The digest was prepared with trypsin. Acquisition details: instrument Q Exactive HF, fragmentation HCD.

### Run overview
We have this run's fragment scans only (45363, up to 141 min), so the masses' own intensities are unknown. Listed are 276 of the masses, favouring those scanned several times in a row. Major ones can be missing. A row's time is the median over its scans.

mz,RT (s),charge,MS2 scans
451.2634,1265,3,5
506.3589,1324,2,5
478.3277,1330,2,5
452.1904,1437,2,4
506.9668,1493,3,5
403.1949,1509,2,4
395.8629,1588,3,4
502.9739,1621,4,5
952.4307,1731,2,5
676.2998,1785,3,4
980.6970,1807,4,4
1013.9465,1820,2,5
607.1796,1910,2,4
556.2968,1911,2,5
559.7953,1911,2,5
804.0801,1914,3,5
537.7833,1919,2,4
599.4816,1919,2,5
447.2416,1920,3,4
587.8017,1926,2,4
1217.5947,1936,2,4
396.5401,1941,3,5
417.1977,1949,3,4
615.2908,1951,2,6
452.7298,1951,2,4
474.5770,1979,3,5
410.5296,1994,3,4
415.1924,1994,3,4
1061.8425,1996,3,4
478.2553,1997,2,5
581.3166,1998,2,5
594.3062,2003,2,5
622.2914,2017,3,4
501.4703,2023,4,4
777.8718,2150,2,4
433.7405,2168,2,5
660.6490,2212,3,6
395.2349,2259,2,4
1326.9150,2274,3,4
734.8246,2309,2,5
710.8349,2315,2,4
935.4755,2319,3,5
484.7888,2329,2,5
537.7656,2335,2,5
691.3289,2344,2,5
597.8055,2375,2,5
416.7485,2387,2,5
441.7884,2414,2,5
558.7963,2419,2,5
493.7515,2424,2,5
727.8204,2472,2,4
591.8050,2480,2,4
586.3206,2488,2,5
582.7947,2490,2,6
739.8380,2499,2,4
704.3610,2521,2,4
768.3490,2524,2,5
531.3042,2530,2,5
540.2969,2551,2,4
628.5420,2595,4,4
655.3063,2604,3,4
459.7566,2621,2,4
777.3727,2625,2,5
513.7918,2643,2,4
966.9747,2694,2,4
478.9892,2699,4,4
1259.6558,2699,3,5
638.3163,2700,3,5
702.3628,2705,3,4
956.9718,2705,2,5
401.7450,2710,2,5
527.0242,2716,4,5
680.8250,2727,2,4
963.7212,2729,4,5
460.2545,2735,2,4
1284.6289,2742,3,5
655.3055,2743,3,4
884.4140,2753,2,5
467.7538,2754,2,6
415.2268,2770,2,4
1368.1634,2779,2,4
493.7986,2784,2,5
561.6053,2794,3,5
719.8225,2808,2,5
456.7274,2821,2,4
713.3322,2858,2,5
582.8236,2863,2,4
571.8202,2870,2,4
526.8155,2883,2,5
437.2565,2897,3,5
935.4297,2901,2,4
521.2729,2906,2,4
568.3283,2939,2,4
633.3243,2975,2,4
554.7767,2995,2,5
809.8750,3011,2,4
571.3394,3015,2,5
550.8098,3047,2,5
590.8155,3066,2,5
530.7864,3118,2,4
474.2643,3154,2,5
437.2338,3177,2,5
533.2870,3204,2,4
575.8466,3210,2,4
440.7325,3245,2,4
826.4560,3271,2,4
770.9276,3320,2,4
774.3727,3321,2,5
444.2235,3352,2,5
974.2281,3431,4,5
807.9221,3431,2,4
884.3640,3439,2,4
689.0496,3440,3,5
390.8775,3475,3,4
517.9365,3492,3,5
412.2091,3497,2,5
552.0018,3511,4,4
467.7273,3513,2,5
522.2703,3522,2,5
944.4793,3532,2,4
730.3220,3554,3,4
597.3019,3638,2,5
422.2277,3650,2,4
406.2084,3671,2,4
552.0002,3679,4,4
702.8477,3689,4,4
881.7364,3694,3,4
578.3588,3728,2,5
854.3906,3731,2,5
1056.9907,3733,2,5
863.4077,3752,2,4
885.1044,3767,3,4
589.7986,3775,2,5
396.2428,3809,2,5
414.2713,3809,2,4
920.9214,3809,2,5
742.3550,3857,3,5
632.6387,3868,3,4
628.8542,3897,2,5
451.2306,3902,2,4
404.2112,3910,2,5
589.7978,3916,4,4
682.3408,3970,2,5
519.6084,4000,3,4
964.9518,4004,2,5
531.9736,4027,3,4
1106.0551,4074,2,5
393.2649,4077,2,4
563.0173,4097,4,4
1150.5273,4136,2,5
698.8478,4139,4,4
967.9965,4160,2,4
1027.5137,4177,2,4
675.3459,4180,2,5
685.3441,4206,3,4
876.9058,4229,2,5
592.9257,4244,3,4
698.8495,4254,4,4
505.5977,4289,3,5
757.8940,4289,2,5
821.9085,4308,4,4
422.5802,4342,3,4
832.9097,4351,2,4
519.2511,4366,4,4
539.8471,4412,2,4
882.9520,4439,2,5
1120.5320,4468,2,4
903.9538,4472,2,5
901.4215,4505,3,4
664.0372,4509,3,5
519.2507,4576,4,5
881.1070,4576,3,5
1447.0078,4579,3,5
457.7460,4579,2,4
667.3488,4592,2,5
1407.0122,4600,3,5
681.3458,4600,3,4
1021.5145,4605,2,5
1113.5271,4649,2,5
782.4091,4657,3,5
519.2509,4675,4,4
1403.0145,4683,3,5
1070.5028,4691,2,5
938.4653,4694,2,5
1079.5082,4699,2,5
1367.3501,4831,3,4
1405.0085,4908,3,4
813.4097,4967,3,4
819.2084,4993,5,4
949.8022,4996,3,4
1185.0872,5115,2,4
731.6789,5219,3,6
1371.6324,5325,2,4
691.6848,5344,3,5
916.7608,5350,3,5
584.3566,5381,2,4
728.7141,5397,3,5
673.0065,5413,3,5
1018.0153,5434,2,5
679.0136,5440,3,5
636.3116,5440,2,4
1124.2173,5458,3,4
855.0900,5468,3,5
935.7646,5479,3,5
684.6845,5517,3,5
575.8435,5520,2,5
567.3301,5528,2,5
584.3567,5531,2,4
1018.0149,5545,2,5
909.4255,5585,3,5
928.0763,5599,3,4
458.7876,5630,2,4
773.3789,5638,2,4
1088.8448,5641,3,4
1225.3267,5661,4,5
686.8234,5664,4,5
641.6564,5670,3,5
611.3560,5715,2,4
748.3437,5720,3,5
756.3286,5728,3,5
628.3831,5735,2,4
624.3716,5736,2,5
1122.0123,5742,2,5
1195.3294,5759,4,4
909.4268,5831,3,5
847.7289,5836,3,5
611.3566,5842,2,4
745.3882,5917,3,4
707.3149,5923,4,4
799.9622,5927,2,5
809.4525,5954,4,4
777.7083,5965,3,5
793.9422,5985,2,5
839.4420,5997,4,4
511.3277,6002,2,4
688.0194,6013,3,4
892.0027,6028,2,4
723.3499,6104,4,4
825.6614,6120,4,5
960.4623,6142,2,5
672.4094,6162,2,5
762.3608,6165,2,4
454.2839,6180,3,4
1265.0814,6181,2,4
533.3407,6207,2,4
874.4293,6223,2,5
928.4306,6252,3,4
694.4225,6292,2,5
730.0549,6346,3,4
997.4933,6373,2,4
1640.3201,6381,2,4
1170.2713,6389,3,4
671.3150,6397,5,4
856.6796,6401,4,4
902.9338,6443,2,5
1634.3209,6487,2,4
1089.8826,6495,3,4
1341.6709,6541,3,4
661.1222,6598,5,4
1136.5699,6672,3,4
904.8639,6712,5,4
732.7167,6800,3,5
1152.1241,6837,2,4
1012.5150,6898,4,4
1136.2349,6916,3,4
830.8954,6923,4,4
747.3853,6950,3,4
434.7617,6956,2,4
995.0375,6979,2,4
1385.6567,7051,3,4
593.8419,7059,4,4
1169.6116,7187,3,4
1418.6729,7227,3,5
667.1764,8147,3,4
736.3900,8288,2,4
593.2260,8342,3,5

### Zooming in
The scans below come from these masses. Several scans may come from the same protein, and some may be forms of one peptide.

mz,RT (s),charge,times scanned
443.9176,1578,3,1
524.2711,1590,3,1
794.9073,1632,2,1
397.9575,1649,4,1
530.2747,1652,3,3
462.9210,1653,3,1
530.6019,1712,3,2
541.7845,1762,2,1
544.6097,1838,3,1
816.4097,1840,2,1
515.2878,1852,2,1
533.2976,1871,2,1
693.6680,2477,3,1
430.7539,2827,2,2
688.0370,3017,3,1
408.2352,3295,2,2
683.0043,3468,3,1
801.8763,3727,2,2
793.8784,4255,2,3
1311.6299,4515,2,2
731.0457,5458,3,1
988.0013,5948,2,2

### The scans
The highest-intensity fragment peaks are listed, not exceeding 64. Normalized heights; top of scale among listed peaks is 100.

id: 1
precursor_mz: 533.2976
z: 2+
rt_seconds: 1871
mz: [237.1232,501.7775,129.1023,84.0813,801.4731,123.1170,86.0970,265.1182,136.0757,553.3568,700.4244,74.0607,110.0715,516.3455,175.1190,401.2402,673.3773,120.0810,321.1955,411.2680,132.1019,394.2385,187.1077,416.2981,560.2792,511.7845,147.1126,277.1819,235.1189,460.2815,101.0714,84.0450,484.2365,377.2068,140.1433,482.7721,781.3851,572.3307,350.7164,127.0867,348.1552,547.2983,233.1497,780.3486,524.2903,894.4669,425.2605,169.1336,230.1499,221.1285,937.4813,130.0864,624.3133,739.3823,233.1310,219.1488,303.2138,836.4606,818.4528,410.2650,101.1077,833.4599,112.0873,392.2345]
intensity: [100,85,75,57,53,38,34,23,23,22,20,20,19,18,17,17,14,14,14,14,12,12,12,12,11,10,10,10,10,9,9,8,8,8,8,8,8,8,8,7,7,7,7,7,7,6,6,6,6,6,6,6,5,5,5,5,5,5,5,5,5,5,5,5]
Rank 1: no peptide assigned

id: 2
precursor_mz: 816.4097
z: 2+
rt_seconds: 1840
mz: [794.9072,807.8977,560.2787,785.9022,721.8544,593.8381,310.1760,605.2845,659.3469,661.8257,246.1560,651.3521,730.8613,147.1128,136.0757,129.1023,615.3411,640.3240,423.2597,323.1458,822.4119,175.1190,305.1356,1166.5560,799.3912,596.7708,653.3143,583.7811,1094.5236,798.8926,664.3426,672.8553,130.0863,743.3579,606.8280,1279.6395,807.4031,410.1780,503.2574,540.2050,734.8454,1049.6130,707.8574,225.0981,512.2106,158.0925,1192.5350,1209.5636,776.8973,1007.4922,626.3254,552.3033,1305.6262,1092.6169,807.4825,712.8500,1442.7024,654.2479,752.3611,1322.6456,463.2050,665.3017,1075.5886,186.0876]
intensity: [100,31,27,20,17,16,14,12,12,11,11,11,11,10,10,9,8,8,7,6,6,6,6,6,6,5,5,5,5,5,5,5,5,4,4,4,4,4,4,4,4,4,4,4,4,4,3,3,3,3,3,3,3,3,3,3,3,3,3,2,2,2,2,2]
Rank 1: ATDDHNK(+43.01)RVELYK (fairly confident)
Peak identities: 129.1023: y1-H2O+, 130.0863: y1-NH3+, 136.0757: imm(Y), 147.1128: y1+, 310.1760: y2+, 423.2597: y3+, 512.2106: a5+, 540.2050: b5+, 552.3033: y4+, 596.7708: b10-NH3++, 605.2845: b10++, 606.8280: y9-NH3++, 615.3411: y9++, 653.3143: b11-NH3++, 654.2479: b6+, 661.8257: b11++, 664.3426: y10-NH3++, 672.8553: y10++, 721.8544: y11-NH3++, 734.8454: b12-NH3++, 743.3579: b12++, 807.4031: parent-H2O++, 807.8977: parent-NH3++, 1075.5886: y8-NH3+, 1092.6169: y8+, 1192.5350: b10-NH3+, 1209.5636: b10+, 1305.6262: b11-NH3+, 1322.6456: b11+, 1442.7024: y11-NH3+

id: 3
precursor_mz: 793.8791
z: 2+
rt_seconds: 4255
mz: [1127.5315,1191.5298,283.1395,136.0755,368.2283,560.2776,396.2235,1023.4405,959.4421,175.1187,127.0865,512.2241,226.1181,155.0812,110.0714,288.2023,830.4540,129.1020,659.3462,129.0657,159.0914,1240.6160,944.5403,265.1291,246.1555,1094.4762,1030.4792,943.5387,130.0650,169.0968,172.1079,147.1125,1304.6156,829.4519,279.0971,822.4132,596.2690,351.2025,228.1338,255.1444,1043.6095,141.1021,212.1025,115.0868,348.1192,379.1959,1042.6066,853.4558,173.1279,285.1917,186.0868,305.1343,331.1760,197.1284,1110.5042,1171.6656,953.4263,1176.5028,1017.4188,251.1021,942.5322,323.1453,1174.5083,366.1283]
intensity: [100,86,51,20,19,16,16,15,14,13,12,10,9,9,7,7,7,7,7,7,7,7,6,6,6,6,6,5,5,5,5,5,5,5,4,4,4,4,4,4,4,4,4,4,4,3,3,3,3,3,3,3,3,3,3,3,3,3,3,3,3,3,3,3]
Rank 1: GPQLPAPNM(+15.99)LMMDR (doubtful) or GPQLPAPNMLM(+15.99)MDR (doubtful) or GPQLPAPNMLMM(+15.99)DR (doubtful)
Too few site-determining ions to place the modification firmly.
Peak identities for the leading candidate: 127.0865: a2+, 155.0812: b2+, 175.1187: y1+, 255.1444: a3+, 265.1291: b3-H2O+, 283.1395: b3+, 368.2283: a4+, 379.1959: b4-NH3+, 396.2235: b4+, 512.2241: y8++, 596.2690: y10++, 959.4421: y8-CH4SO+, 1023.4405: y8+, 1030.4792: y9-CH4SO+, 1094.4762: y9+, 1127.5315: y10-CH4SO+, 1174.5083: y10-NH3+, 1191.5298: y10+, 1240.6160: y11-CH4SO+, 1304.6156: y11+

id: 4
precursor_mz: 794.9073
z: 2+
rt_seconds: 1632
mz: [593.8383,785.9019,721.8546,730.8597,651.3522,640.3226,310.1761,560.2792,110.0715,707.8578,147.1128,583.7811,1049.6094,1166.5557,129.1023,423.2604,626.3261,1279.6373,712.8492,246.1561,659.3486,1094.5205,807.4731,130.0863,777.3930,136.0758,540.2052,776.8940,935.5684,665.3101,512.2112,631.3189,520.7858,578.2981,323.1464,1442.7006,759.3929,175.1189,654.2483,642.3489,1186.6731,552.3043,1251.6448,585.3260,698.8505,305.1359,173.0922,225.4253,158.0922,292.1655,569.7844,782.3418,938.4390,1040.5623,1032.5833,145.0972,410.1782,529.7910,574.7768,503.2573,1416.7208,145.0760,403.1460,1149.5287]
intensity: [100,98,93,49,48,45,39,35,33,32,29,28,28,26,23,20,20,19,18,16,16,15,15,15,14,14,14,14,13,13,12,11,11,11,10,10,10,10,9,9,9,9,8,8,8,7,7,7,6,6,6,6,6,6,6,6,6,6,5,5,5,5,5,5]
Compared with scan 2, the neutral mass is about 43.00 Da lighter. The peaks in common include scan 2's b5+, b6+, y1+, y2+, y3+ and y4+. Shifted by that mass, divided by the ion's charge: scan 2's b10+ to 1166.5557, b10++ to 583.7811, b11+ to 1279.6373, b11++ to 640.3226, b12++ to 721.8546.
Rank 1: ATDDHNKRVELYK (confident)
Peak identities: 110.0715: imm(H), 129.1023: y1-H2O+, 130.0863: y1-NH3+, 136.0758: imm(Y), 145.0972: a2+, 147.1128: y1+, 173.0922: b2+, 292.1655: y2-H2O+, 310.1761: y2+, 403.1460: b4+, 423.2604: y3+, 512.2112: a5+, 540.2052: b5+, 552.3043: y4+, 574.7768: b10-H2O++, 583.7811: b10++, 585.3260: y9-NH3++, 593.8383: y9++, 631.3189: b11-H2O++, 640.3226: b11++, 642.3489: y10-H2O++, 651.3522: y10++, 654.2483: b6+, 712.8492: b12-H2O++, 721.8546: b12++, 759.3929: y12++, 782.3418: b7+, 785.9019: parent-H2O++, 807.4731: y6+, 935.5684: y7+, 938.4390: b8+, 1032.5833: y8-NH3+, 1049.6094: y8+, 1149.5287: b10-NH3+, 1166.5557: b10+, 1186.6731: y9+, 1251.6448: a11+, 1279.6373: b11+, 1416.7208: y11+, 1442.7006: b12+

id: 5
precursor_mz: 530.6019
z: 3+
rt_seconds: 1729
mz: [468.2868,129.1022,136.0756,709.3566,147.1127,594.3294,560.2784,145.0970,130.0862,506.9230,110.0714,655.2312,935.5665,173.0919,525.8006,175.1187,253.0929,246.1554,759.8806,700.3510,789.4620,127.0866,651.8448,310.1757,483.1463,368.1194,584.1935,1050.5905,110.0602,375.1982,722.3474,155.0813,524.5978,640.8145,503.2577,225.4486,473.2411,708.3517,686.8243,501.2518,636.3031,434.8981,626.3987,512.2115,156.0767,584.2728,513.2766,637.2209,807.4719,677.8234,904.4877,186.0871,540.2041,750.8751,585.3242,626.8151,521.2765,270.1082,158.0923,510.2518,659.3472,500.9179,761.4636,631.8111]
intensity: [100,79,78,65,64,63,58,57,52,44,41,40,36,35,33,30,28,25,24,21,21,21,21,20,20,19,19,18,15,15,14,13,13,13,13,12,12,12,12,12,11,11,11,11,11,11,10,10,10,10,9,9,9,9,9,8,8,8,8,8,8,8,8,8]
Against scan 4, this peptide measures about 0.98 Da heavier. The peaks in common include that scan's b2+, b5+, y1+, y2+, y6+ and y7+. Moved by the same mass, divided by the ion's charge: that scan's b6+ to 655.2312, b10++ to 584.2728, b11++ to 640.8145, b12++ to 722.3474, y8+ to 1050.5905.
Rank 1: ATDDHN(+0.98)KRVELYK (confident)
Peak identities: 110.0714: imm(H), 129.1022: y1-H2O+, 130.0862: y1-NH3+, 136.0756: imm(Y), 145.0970: a2+, 147.1127: y1+, 155.0813: b2-H2O+, 173.0919: b2+, 253.0929: int(DH), 270.1082: b3-H2O+, 310.1757: y2+, 368.1194: int(DDH), 434.8981: y10+++, 468.2868: y7++, 473.2411: y11+++, 483.1463: int(DDHN(+0.98)), 506.9230: y12+++, 512.2115: a5+, 524.5978: parent-H2O+++, 525.8006: y8++, 540.2041: b5+, 584.2728: b10++, 585.3242: y9-H2O++, 594.3294: y9++, 631.8111: b11-H2O++, 637.2209: b6-H2O+, 640.8145: b11++, 651.8448: y10++, 655.2312: b6+, 700.3510: y11-H2O++, 709.3566: y11++, 722.3474: b12++, 750.8751: y12-H2O++, 759.8806: y12++, 789.4620: y6-H2O+, 807.4719: y6+, 935.5665: y7+, 1050.5905: y8+

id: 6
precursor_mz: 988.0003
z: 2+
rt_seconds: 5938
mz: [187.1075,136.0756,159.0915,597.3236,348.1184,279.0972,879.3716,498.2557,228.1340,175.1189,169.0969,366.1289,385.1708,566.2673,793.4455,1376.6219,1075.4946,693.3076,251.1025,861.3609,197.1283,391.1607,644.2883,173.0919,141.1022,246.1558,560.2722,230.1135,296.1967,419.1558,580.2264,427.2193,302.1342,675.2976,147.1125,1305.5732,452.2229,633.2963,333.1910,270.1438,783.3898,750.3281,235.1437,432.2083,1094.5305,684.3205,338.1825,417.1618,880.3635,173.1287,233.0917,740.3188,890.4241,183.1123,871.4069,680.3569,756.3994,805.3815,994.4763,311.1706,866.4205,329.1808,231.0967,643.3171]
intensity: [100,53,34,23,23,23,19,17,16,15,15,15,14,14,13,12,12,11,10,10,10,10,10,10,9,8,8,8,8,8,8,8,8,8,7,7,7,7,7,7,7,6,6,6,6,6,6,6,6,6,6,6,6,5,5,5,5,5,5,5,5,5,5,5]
Rank 1: TAEDYLGEPVTEAVITVPA (confident)
Peak identities: 136.0756: imm(Y), 169.0969: y2-H2O+, 173.0919: b2+, 187.1075: y2+, 302.1342: b3+, 417.1618: b4+, 427.2193: int(EPVT), 498.2557: int(PVTEA), 580.2264: b5+, 597.3236: int(PVTEAV), 675.2976: b6-H2O+, 693.3076: b6+, 750.3281: b7+, 861.3609: b8-H2O+, 879.3716: b8+, 1075.4946: b10+, 1305.5732: b12+, 1376.6219: b13+

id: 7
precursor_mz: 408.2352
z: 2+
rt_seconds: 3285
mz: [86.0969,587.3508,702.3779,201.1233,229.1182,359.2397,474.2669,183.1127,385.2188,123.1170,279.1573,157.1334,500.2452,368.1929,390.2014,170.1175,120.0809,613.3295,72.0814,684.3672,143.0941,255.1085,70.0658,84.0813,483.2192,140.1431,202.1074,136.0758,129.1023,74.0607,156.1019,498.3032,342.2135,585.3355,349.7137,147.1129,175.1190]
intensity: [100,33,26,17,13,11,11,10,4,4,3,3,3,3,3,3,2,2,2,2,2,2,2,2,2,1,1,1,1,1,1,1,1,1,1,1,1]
Rank 1: LDLDRIA (confident)
Peak identities: 86.0969: imm(L/I), 201.1233: a2+, 229.1182: b2+, 342.2135: y3-NH3+, 359.2397: y3+, 385.2188: int(LDR), 474.2669: y4+, 498.3032: int(LDRI), 500.2452: int(DLDR), 585.3355: a5+, 587.3508: y5+, 613.3295: b5+, 684.3672: y6-H2O+, 702.3779: y6+

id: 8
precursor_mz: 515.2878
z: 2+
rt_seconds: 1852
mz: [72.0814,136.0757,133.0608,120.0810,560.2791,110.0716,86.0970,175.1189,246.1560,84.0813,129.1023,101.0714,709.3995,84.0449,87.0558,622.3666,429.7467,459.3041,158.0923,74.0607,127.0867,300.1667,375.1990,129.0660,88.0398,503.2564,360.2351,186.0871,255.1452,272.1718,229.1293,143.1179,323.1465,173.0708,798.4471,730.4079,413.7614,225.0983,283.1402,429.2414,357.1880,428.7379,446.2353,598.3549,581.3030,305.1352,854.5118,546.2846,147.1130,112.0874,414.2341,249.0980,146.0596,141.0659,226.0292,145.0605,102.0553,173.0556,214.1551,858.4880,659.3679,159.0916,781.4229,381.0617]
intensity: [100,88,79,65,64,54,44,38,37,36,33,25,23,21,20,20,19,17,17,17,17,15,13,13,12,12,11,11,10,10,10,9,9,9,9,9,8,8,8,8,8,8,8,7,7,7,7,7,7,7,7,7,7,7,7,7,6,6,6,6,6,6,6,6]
Rank 1: AGK(+43.01)ALKDAVN (fairly confident)
Peak identities: 72.0814: imm(V), 84.0813: imm(K-NH3), 86.0970: imm(L/I), 87.0558: imm(N), 88.0398: imm(D), 101.0714: a2+, 129.0660: b2+, 133.0608: y1+, 272.1718: a3+, 283.1402: b3-NH3+, 300.1667: b3+, 414.2341: int(KDAV), 546.2846: y5+, 659.3679: y6+, 709.3995: b7-H2O+, 730.4079: y7+, 781.4229: b8-NH3+, 798.4471: b8+

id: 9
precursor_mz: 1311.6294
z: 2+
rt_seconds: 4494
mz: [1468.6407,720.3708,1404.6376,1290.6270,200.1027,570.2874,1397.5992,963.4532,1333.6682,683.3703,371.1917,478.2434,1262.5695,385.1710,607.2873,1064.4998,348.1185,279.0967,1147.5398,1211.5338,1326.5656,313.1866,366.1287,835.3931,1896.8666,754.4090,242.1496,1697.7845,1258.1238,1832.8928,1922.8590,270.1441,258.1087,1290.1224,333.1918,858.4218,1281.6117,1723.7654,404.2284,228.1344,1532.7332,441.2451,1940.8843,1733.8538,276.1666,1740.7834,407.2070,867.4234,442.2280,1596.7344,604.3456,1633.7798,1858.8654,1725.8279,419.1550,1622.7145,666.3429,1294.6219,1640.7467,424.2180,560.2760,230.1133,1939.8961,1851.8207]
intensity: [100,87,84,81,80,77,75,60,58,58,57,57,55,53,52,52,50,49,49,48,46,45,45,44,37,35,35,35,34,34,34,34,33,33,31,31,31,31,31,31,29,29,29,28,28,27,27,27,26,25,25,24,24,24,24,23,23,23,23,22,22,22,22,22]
Rank 1: AQLQEIAQTK(+43.01)AADM(+15.99)TGADIEAMTR (fairly confident)
Peak identities: 200.1027: b2+, 230.1133: int(QT), 242.1496: int(QL), 258.1087: int(QE), 276.1666: y2+, 313.1866: b3+, 371.1917: int(LQE), 407.2070: y3+, 424.2180: b4-NH3+, 441.2451: b4+, 442.2280: int(QEIA), 478.2434: y4+, 570.2874: b5+, 607.2873: y5+, 666.3429: b6-NH3+, 683.3703: b6+, 720.3708: y6+, 754.4090: b7+, 835.3931: y7+, 963.4532: y9+, 1064.4998: y10+, 1147.5398: y11-CH4SO+, 1211.5338: y11+, 1262.5695: y12-CH4SO+, 1326.5656: y12+, 1397.5992: y13+, 1404.6376: y14-CH4SO+, 1468.6407: y14+, 1622.7145: y15-NH3+, 1723.7654: y16-NH3+, 1740.7834: y16+, 1851.8207: y17-NH3+, 1922.8590: y18-NH3+, 1939.8961: y18+, 1940.8843: y18+ 13C

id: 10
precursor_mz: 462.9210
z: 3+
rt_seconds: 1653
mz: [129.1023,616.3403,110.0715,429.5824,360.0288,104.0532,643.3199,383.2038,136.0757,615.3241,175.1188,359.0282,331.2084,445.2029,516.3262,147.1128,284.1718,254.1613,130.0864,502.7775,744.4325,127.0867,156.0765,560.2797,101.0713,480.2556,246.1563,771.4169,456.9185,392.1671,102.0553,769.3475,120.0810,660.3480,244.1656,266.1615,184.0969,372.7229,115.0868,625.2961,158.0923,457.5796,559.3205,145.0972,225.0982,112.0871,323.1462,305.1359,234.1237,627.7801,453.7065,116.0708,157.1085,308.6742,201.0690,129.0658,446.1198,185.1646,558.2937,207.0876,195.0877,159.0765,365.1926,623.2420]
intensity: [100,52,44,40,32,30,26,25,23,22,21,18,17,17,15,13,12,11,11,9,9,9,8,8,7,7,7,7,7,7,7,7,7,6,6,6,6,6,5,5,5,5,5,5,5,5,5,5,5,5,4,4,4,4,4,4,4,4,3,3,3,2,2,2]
Rank 1: RPEPYKGK(+100.02)GVR (fairly confident)
Peak identities: 102.0553: imm(E), 112.0871: imm(R-NH3), 136.0757: imm(Y), 157.1085: y1-H2O+, 158.0923: y1-NH3+, 175.1188: y1+, 254.1613: b2+, 308.6742: y5++, 331.2084: y3+, 365.1926: b3-H2O+, 372.7229: y6++, 383.2038: b3+, 456.9185: parent-H2O+++, 480.2556: b4+, 502.7775: y8++, 558.2937: y9-H2O++, 559.3205: y4+, 615.3241: a5+, 616.3403: y5+, 643.3199: b5+, 744.4325: y6+, 771.4169: b6+

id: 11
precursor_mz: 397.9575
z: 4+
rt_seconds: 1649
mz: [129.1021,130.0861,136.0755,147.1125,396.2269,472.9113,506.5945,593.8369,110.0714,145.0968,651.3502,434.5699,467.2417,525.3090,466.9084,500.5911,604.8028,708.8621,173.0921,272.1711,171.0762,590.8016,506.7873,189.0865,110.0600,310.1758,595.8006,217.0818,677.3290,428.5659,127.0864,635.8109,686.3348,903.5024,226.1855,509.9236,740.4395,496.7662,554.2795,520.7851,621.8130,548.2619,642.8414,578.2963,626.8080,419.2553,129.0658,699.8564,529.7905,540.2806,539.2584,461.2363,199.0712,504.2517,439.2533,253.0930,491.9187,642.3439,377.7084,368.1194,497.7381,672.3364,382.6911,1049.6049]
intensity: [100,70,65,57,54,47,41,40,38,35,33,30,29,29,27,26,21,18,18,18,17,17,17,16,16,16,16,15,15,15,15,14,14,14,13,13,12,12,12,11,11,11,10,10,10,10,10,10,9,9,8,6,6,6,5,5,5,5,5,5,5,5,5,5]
The same neutral mass as scan 4, in a different charge state and at about the same time. Recurring here: that scan's b2+, y1+, y2+, y8+, y9++ and y10++.
Rank 1: ATDDHNKRVELYK (confident)
Peak identities: 110.0714: imm(H), 129.1021: y1-H2O+, 130.0861: y1-NH3+, 136.0755: imm(Y), 145.0968: a2+, 147.1125: y1+, 173.0921: b2+, 189.0865: int(TD-CO), 199.0712: int(TD-H2O), 217.0818: int(TD), 253.0930: int(DH), 310.1758: y2+, 368.1194: int(DDH), 396.2269: y9+++, 434.5699: y10+++, 472.9113: y11+++, 506.5945: y12+++, 525.3090: y8++, 593.8369: y9++, 642.3439: y10-H2O++, 642.8414: y10-NH3++, 651.3502: y10++, 699.8564: y11-H2O++, 708.8621: y11++, 1049.6049: y8+

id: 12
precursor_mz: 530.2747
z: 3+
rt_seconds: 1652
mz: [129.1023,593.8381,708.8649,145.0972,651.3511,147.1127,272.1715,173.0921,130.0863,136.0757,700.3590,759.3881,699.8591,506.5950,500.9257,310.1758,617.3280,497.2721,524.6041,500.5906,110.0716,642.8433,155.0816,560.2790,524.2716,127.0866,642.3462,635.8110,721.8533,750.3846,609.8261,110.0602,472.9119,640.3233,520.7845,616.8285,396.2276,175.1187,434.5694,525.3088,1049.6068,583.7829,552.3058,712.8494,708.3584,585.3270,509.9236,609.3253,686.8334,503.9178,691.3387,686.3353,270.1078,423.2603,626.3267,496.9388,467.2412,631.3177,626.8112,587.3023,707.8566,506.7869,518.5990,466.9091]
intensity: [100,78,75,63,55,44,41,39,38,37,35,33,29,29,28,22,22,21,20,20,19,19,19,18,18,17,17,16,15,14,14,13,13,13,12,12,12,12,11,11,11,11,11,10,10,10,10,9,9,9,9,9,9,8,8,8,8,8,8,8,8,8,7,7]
The same neutral mass as scan 11, in a different charge state and at about the same time. Recurring here: scan 11's y8+, y8++, y9++, y10++, y10+++, y11++, y11+++ and y12+++.
Rank 1: ATDDHNKRVELYK (confident)
Peak identities: 110.0716: imm(H), 129.1023: y1-H2O+, 130.0863: y1-NH3+, 136.0757: imm(Y), 145.0972: a2+, 147.1127: y1+, 155.0816: b2-H2O+, 173.0921: b2+, 270.1078: b3-H2O+, 310.1758: y2+, 423.2603: y3+, 434.5694: y10+++, 472.9119: y11+++, 506.5950: y12+++, 524.2716: parent-H2O+++, 524.6041: parent-NH3+++, 525.3088: y8++, 552.3058: y4+, 583.7829: b10++, 585.3270: y9-NH3++, 593.8381: y9++, 631.3177: b11-H2O++, 640.3233: b11++, 642.3462: y10-H2O++, 642.8433: y10-NH3++, 651.3511: y10++, 699.8591: y11-H2O++, 700.3590: y11-H2O++ 13C, 708.8649: y11++, 712.8494: b12-H2O++, 721.8533: b12++, 750.3846: y12-H2O++, 759.3881: y12++, 1049.6068: y8+

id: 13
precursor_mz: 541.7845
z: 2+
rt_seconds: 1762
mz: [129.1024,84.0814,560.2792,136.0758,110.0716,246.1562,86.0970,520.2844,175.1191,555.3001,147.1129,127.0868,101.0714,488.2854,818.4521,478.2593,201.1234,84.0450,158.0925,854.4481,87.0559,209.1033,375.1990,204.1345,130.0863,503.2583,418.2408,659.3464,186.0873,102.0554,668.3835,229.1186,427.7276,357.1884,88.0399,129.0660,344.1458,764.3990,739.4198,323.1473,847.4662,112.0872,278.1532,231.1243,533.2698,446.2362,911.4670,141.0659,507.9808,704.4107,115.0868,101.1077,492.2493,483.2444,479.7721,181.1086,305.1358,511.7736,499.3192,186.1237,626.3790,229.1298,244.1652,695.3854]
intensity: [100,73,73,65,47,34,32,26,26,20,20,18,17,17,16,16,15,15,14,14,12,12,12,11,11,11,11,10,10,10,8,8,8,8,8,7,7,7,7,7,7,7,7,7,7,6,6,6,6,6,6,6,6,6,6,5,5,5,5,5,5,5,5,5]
Rank 1: VEDALHATRA (confident)
Peak identities: 84.0450: imm(E-H2O), 86.0970: imm(L/I), 88.0399: imm(D), 102.0554: imm(E), 110.0716: imm(H), 112.0872: imm(R-NH3), 201.1234: a2+, 229.1186: b2+, 229.1298: y2-NH3+, 246.1562: y2+, 278.1532: y5++, 344.1458: b3+, 418.2408: y4+, 427.7276: y8++, 483.2444: y9-H2O++, 492.2493: y9++, 533.2698: parent-NH3++, 555.3001: y5+, 668.3835: y6+, 739.4198: y7+, 854.4481: y8+

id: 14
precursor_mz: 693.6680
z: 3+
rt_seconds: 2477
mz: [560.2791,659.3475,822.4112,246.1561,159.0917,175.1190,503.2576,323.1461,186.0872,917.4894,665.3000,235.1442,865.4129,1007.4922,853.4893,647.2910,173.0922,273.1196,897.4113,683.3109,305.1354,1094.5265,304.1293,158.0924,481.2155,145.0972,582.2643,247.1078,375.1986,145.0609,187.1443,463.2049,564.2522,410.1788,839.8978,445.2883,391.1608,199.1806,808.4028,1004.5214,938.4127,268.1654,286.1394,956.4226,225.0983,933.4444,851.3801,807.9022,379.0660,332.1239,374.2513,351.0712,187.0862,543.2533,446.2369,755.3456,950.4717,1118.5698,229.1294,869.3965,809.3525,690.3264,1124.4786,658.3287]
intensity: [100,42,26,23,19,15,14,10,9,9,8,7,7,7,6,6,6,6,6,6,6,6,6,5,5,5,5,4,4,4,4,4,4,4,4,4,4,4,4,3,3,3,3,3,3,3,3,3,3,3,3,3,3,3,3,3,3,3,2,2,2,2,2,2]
Rank 1: ATIDGLENM(+15.99)NSPEM(+15.99)VAAKR (fairly confident)
Peak identities: 145.0972: a2+, 158.0924: y1-NH3+, 173.0922: b2+, 175.1190: y1+, 268.1654: b3-H2O+, 374.2513: y3+, 445.2883: y4+, 658.3287: y12-CH4SO++, 690.3264: y12++, 807.9022: y15-CH4SO++, 808.4028: y15-CH4SO++ 13C, 839.8978: y15++, 853.4893: y8-CH4SO+, 865.4129: y16-CH4SO++, 897.4113: y16++, 917.4894: y8+, 1004.5214: y9+, 1118.5698: y10+

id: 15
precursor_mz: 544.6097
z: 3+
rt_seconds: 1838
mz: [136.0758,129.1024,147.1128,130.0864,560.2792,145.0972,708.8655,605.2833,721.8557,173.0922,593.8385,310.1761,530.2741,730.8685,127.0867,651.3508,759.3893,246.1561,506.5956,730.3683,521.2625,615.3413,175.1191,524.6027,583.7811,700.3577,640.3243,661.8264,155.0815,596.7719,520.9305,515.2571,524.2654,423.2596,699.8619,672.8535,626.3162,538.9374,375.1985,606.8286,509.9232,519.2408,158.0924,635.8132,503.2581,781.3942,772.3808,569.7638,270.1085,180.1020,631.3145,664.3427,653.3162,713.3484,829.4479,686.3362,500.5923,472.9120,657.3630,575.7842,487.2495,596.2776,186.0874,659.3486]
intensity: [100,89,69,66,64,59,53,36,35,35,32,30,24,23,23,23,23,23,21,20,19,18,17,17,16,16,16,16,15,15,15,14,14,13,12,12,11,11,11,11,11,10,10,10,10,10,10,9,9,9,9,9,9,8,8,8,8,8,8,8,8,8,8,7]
Same neutral mass as scan 2, at another charge and at about the same time. Shared peaks include scan 2's b10++, b11++, y1+, y2+, y3+, y9++ and y10++.
Rank 1: ATDDHNK(+43.01)RVELYK (leaning) or (+43.01)-ATDDHNKRVELYK (doubtful)
Too few site-determining ions to place the modification firmly.
Peak identities for the leading candidate: 129.1024: y1-H2O+, 130.0864: y1-NH3+, 136.0758: imm(Y), 145.0972: a2+, 147.1128: y1+, 155.0815: b2-H2O+, 173.0922: b2+, 270.1085: b3-H2O+, 310.1761: y2+, 423.2596: y3+, 487.2495: y11+++, 520.9305: y12+++, 521.2625: y12+++ 13C, 538.9374: parent-NH3+++, 596.2776: b10-H2O++, 596.7719: b10-NH3++, 605.2833: b10++, 606.8286: y9-NH3++, 615.3413: y9++, 653.3162: b11-NH3++, 661.8264: b11++, 664.3427: y10-NH3++, 672.8535: y10++, 721.8557: y11-NH3++, 730.3683: y11++, 730.8685: y11++ 13C, 772.3808: y12-NH3++

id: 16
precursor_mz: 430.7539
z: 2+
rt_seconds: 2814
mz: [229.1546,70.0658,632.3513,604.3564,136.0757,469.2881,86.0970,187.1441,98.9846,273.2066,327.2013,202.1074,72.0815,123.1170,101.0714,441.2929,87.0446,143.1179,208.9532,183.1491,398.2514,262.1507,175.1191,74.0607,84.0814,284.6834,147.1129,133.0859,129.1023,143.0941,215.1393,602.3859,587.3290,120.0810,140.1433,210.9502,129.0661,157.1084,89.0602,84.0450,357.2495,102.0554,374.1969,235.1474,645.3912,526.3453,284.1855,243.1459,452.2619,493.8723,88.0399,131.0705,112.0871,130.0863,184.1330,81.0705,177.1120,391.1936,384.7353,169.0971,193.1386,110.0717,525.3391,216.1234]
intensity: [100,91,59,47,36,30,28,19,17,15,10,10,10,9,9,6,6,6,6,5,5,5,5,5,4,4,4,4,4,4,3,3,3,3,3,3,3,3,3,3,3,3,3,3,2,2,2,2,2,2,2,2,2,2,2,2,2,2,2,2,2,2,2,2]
Rank 1: RQLAYPI (tentative)
Peak identities: 70.0658: imm(P), 84.0450: imm(Q-NH3), 86.0970: imm(L/I), 101.0714: imm(Q), 112.0871: imm(R-NH3), 136.0757: imm(Y), 229.1546: y2+, 235.1474: b4++, 398.2514: b3+, 441.2929: a4+, 452.2619: b4-NH3+, 469.2881: b4+, 604.3564: a5+, 632.3513: b5+

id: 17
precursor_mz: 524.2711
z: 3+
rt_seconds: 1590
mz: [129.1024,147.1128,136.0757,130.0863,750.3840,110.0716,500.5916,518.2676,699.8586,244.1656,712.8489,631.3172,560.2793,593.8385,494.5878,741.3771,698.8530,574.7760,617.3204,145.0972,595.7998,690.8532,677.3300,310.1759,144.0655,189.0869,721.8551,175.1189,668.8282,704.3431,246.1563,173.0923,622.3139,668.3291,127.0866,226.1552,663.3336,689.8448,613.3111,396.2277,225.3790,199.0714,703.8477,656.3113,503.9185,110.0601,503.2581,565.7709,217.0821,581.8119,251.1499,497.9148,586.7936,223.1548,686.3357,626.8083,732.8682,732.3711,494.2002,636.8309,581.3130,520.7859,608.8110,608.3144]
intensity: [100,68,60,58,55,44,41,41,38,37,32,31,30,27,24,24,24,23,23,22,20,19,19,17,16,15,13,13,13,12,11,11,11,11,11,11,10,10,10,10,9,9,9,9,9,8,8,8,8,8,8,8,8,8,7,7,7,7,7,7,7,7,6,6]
Rank 1: ATD(-18.01)DHNKRVELYK (tentative) or ATDD(-18.01)HNKRVELYK (tentative)
Too few site-determining ions to place the modification firmly.
Peak identities for the leading candidate: 110.0716: imm(H), 129.1024: y1-H2O+, 130.0863: y1-NH3+, 136.0757: imm(Y), 145.0972: a2+, 147.1128: y1+, 173.0923: b2+, 199.0714: int(TD(-18.01)), 310.1759: y2+, 500.5916: y12+++, 518.2676: parent-H2O+++, 565.7709: b10-H2O++, 574.7760: b10++, 593.8385: y9++, 622.3139: b11-H2O++, 631.3172: b11++, 690.8532: y11-H2O++, 699.8586: y11++, 703.8477: b12-H2O++, 704.3431: b12-NH3++, 712.8489: b12++, 741.3771: y12-H2O++, 750.3840: y12++

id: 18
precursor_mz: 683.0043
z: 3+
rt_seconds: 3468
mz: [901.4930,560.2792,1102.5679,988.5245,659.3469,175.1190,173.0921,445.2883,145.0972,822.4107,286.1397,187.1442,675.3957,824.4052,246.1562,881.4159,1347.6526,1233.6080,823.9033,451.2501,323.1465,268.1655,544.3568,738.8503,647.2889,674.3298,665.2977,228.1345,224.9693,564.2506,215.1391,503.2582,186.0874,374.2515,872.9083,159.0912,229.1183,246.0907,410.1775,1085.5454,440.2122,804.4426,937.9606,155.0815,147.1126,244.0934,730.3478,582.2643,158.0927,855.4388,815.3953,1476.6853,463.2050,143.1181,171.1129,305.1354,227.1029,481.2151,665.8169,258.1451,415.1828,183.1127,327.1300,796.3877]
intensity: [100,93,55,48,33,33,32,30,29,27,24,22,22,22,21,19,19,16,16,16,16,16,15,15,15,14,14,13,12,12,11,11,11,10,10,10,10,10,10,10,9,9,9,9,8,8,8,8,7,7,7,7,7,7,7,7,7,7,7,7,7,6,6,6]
Against scan 14, this peptide measures about 31.99 Da lighter. Shared peaks include that scan's b2+, y1+, y3+ and y4+. Shifted by that mass, divided by the ion's charge: scan 14's y12++ to 674.3298, y15++ to 823.9033, y16++ to 881.4159.
Rank 1: ATIDGLENMNSPEMVAAKR (confident)
Peak identities: 143.1181: int(GL-CO), 145.0972: a2+, 155.0815: b2-H2O+, 158.0927: y1-NH3+, 171.1129: int(GL), 173.0921: b2+, 175.1190: y1+, 187.1442: int(TI-CO), 215.1391: int(TI), 227.1029: int(PE), 229.1183: int(ID), 244.0934: int(EN), 246.0907: int(NM), 268.1655: b3-H2O+, 286.1397: int(IDG), 374.2515: y3+, 415.1828: int(DGLE), 440.2122: b5-H2O+, 445.2883: y4+, 451.2501: y8++, 544.3568: y5+, 665.8169: y12-NH3++, 674.3298: y12++, 675.3957: y6+, 738.8503: y13++, 796.3877: b8-H2O+, 804.4426: y7+, 815.3953: y15-NH3++, 823.9033: y15++, 824.4052: y15++ 13C, 872.9083: y16-NH3++, 881.4159: y16++, 901.4930: y8+, 937.9606: y17++, 988.5245: y9+, 1085.5454: y10-NH3+, 1102.5679: y10+, 1233.6080: y11+, 1347.6526: y12+, 1476.6853: y13+

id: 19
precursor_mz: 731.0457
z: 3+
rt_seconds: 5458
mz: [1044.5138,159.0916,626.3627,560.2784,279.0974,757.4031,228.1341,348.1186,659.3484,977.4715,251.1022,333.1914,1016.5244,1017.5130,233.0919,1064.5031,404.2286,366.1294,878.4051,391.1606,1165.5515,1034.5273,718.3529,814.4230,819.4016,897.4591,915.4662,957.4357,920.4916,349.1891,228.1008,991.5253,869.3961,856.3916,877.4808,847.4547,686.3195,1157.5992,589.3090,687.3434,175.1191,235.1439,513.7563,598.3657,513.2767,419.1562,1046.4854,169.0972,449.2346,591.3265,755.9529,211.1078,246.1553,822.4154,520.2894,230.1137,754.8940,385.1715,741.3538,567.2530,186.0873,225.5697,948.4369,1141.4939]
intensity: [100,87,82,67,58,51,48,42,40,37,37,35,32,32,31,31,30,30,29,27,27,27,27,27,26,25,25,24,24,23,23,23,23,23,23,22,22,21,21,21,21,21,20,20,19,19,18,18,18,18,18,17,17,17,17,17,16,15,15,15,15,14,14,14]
Rank 1: RGELGIMGTELNSELAK(+43.01)AMK (fairly confident)
Peak identities: 349.1891: y3+, 419.1562: int(MGTE), 449.2346: b9-H2O++, 513.2767: b5+, 513.7563: b10-H2O++, 520.2894: y4+, 591.3265: y5+, 598.3657: a6+, 626.3627: b6+, 757.4031: b7+, 814.4230: b8+, 897.4591: b9-H2O+, 915.4662: b9+, 920.4916: y8+, 1016.5244: y9-H2O+, 1017.5130: y9-NH3+, 1034.5273: y9+, 1044.5138: b10+, 1157.5992: b11+

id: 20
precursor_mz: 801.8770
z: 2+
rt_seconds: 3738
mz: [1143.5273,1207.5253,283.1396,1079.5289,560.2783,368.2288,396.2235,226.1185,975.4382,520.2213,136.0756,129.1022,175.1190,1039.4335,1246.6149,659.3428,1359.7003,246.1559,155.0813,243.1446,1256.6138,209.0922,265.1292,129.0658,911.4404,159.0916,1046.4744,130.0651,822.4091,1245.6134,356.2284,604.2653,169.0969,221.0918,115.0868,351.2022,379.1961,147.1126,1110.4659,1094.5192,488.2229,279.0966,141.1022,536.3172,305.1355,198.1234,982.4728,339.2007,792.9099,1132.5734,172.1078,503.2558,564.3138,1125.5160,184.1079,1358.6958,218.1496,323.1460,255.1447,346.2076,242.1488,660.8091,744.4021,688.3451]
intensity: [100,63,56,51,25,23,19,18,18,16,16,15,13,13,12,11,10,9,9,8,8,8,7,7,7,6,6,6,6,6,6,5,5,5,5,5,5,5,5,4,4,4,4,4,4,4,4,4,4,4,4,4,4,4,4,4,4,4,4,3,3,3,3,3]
Rank 1: GPQLPAPNM(+15.99)LM(+15.99)MDR (tentative) or GPQLPAPNM(+15.99)LMM(+15.99)DR (doubtful) or GPQLPAPNMLM(+15.99)M(+15.99)DR (doubtful)
Too few site-determining ions to place the modification firmly.
Peak identities for the leading candidate: 155.0813: b2+, 175.1190: y1+, 255.1447: a3+, 265.1292: b3-H2O+, 283.1396: b3+, 339.2007: int(PQL), 368.2288: a4+, 379.1961: b4-NH3+, 396.2235: b4+, 488.2229: y8-CH4SO++, 520.2213: y8++, 536.3172: a6+, 564.3138: b6+, 604.2653: y10++, 660.8091: y11++, 975.4382: y8-CH4SO+, 1039.4335: y8+, 1046.4744: y9-CH4SO+, 1110.4659: y9+, 1143.5273: y10-CH4SO+, 1207.5253: y10+, 1256.6138: y11-CH4SO+

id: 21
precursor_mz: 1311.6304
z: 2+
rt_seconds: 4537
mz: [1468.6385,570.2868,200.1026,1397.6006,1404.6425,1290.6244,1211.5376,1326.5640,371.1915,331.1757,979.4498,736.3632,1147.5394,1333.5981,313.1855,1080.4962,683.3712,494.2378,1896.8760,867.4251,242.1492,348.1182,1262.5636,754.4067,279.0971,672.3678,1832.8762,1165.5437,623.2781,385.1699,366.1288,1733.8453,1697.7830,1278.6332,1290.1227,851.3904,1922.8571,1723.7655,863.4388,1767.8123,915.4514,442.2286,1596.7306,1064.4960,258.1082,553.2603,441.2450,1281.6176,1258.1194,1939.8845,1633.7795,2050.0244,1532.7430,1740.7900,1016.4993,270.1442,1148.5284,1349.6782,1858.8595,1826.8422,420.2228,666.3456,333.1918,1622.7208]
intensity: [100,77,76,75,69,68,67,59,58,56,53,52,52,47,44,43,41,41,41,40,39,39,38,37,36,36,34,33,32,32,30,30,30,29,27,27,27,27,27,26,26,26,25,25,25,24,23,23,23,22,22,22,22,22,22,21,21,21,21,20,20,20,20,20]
Same precursor as scan 9. A modification may sit on another residue here, which would move the fragments between the two sites. Shared peaks include that scan's b6+, b7+, y11+, y12+, y13+, y14+, y16+ and y18+.
Rank 1: AQLQEIAQTK(+43.01)AADMTGADIEAM(+15.99)TR (fairly confident)
Peak identities: 200.1026: b2+, 242.1492: int(QL), 258.1082: int(QE), 313.1855: b3+, 371.1915: int(LQE), 441.2450: b4+, 442.2286: int(QEIA), 494.2378: y4+, 553.2603: b5-NH3+, 570.2868: b5+, 623.2781: y5+, 666.3456: b6-NH3+, 672.3678: y6-CH4SO+, 683.3712: b6+, 736.3632: y6+, 754.4067: b7+, 851.3904: y7+, 915.4514: y9-CH4SO+, 979.4498: y9+, 1016.4993: y10-CH4SO+, 1080.4962: y10+, 1147.5394: y11-CH4SO+, 1165.5437: b22-NH3++, 1211.5376: y11+, 1262.5636: y12-CH4SO+, 1326.5640: y12+, 1333.5981: y13-CH4SO+, 1397.6006: y13+, 1404.6425: y14-CH4SO+, 1468.6385: y14+, 1622.7208: y15-NH3+, 1723.7655: y16-NH3+, 1740.7900: y16+, 1922.8571: y18-NH3+, 1939.8845: y18+

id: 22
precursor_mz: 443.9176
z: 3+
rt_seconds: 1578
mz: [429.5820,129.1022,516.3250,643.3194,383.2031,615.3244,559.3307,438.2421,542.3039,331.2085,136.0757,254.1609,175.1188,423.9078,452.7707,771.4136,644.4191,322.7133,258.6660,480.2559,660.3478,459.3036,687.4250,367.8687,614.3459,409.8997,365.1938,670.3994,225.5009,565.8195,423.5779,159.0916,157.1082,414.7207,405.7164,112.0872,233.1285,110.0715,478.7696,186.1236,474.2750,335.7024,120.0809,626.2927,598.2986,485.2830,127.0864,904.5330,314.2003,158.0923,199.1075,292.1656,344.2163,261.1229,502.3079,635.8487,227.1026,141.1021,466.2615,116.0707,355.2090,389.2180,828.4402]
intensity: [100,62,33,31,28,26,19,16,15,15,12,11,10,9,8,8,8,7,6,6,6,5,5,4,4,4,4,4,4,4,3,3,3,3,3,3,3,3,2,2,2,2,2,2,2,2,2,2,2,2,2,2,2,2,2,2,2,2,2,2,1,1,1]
Compared with scan 10, this peptide measures about 57.01 Da lighter. The peaks in common include scan 10's b2+, b3+, b4+, b5+, b6+, y1+ and y3+. Shifted by that mass, divided by the ion's charge: that scan's y4+ to 502.3079, y5+ to 559.3307, y6+ to 687.4250, y6++ to 344.2163, y8++ to 474.2750.
Rank 1: RPEPYKGK(+43.01)GVR (fairly confident)
Peak identities: 112.0872: imm(R-NH3), 136.0757: imm(Y), 157.1082: y1-H2O+, 158.0923: y1-NH3+, 175.1188: y1+, 254.1609: b2+, 331.2085: y3+, 335.7024: y6-NH3++, 344.2163: y6++, 355.2090: a3+, 365.1938: b3-H2O+, 383.2031: b3+, 389.2180: int(PYK), 405.7164: b7-H2O++, 414.7207: b7++, 438.2421: parent-NH3+++, 474.2750: y8++, 480.2559: b4+, 485.2830: y4-NH3+, 502.3079: y4+, 542.3039: y5-NH3+, 559.3307: y5+, 615.3244: a5+, 626.2927: b5-NH3+, 643.3194: b5+, 670.3994: y6-NH3+, 687.4250: y6+, 771.4136: b6+, 828.4402: b7+

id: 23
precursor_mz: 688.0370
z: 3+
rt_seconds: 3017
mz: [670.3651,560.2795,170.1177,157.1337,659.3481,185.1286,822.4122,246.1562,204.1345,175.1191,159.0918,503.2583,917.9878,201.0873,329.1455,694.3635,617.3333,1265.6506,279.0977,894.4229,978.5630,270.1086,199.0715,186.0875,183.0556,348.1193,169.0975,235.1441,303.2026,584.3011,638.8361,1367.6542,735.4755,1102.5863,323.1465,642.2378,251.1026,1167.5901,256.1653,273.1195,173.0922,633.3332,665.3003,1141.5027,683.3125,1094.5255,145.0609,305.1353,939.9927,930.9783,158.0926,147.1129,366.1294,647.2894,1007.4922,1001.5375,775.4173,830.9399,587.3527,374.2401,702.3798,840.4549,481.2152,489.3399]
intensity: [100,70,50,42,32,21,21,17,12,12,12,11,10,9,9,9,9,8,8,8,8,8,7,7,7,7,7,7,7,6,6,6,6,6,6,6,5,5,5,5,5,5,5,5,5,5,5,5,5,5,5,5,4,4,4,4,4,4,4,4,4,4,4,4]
Rank 1: AIAEQLK(+43.01)YTGNKDAAAAVGK (fairly confident)
Peak identities: 147.1129: y1+, 157.1337: a2+, 185.1286: b2+, 204.1345: y2+, 256.1653: b3+, 273.1195: int(TGN), 303.2026: y3+, 329.1455: int(AEQ), 374.2401: y4+, 587.3527: y7+, 633.3332: y13++, 702.3798: y8+, 775.4173: y15++, 830.9399: y16-NH3++, 930.9783: y18-NH3++, 1001.5375: y11+, 1102.5863: y12+, 1265.6506: y13+

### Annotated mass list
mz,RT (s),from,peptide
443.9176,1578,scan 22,RPEPYKGK(+43.01)GVR
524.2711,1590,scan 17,ATD(-18.01)DHNKRVELYK (site uncertain)
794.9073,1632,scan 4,ATDDHNKRVELYK
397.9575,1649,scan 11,ATDDHNKRVELYK
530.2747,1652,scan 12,ATDDHNKRVELYK
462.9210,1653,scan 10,RPEPYKGK(+100.02)GVR
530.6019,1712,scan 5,ATDDHN(+0.98)KRVELYK
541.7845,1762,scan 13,VEDALHATRA
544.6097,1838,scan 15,ATDDHNK(+43.01)RVELYK (uncertain)
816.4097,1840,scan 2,ATDDHNK(+43.01)RVELYK
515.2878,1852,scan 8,AGK(+43.01)ALKDAVN
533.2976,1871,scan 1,unlabelled
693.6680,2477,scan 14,ATIDGLENM(+15.99)NSPEM(+15.99)VAAKR
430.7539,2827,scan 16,RQLAYPI (uncertain)
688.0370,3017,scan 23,AIAEQLK(+43.01)YTGNKDAAAAVGK
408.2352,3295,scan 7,LDLDRIA
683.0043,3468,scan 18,ATIDGLENMNSPEMVAAKR
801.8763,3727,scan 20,GPQLPAPNM(+15.99)LM(+15.99)MDR (site uncertain)
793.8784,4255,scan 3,GPQLPAPNM(+15.99)LMMDR (site uncertain)
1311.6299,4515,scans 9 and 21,AQLQEIAQTK(+43.01)AADM(+15.99)TGADIEAMTR
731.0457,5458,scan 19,RGELGIMGTELNSELAK(+43.01)AMK
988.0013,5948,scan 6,TAEDYLGEPVTEAVITVPA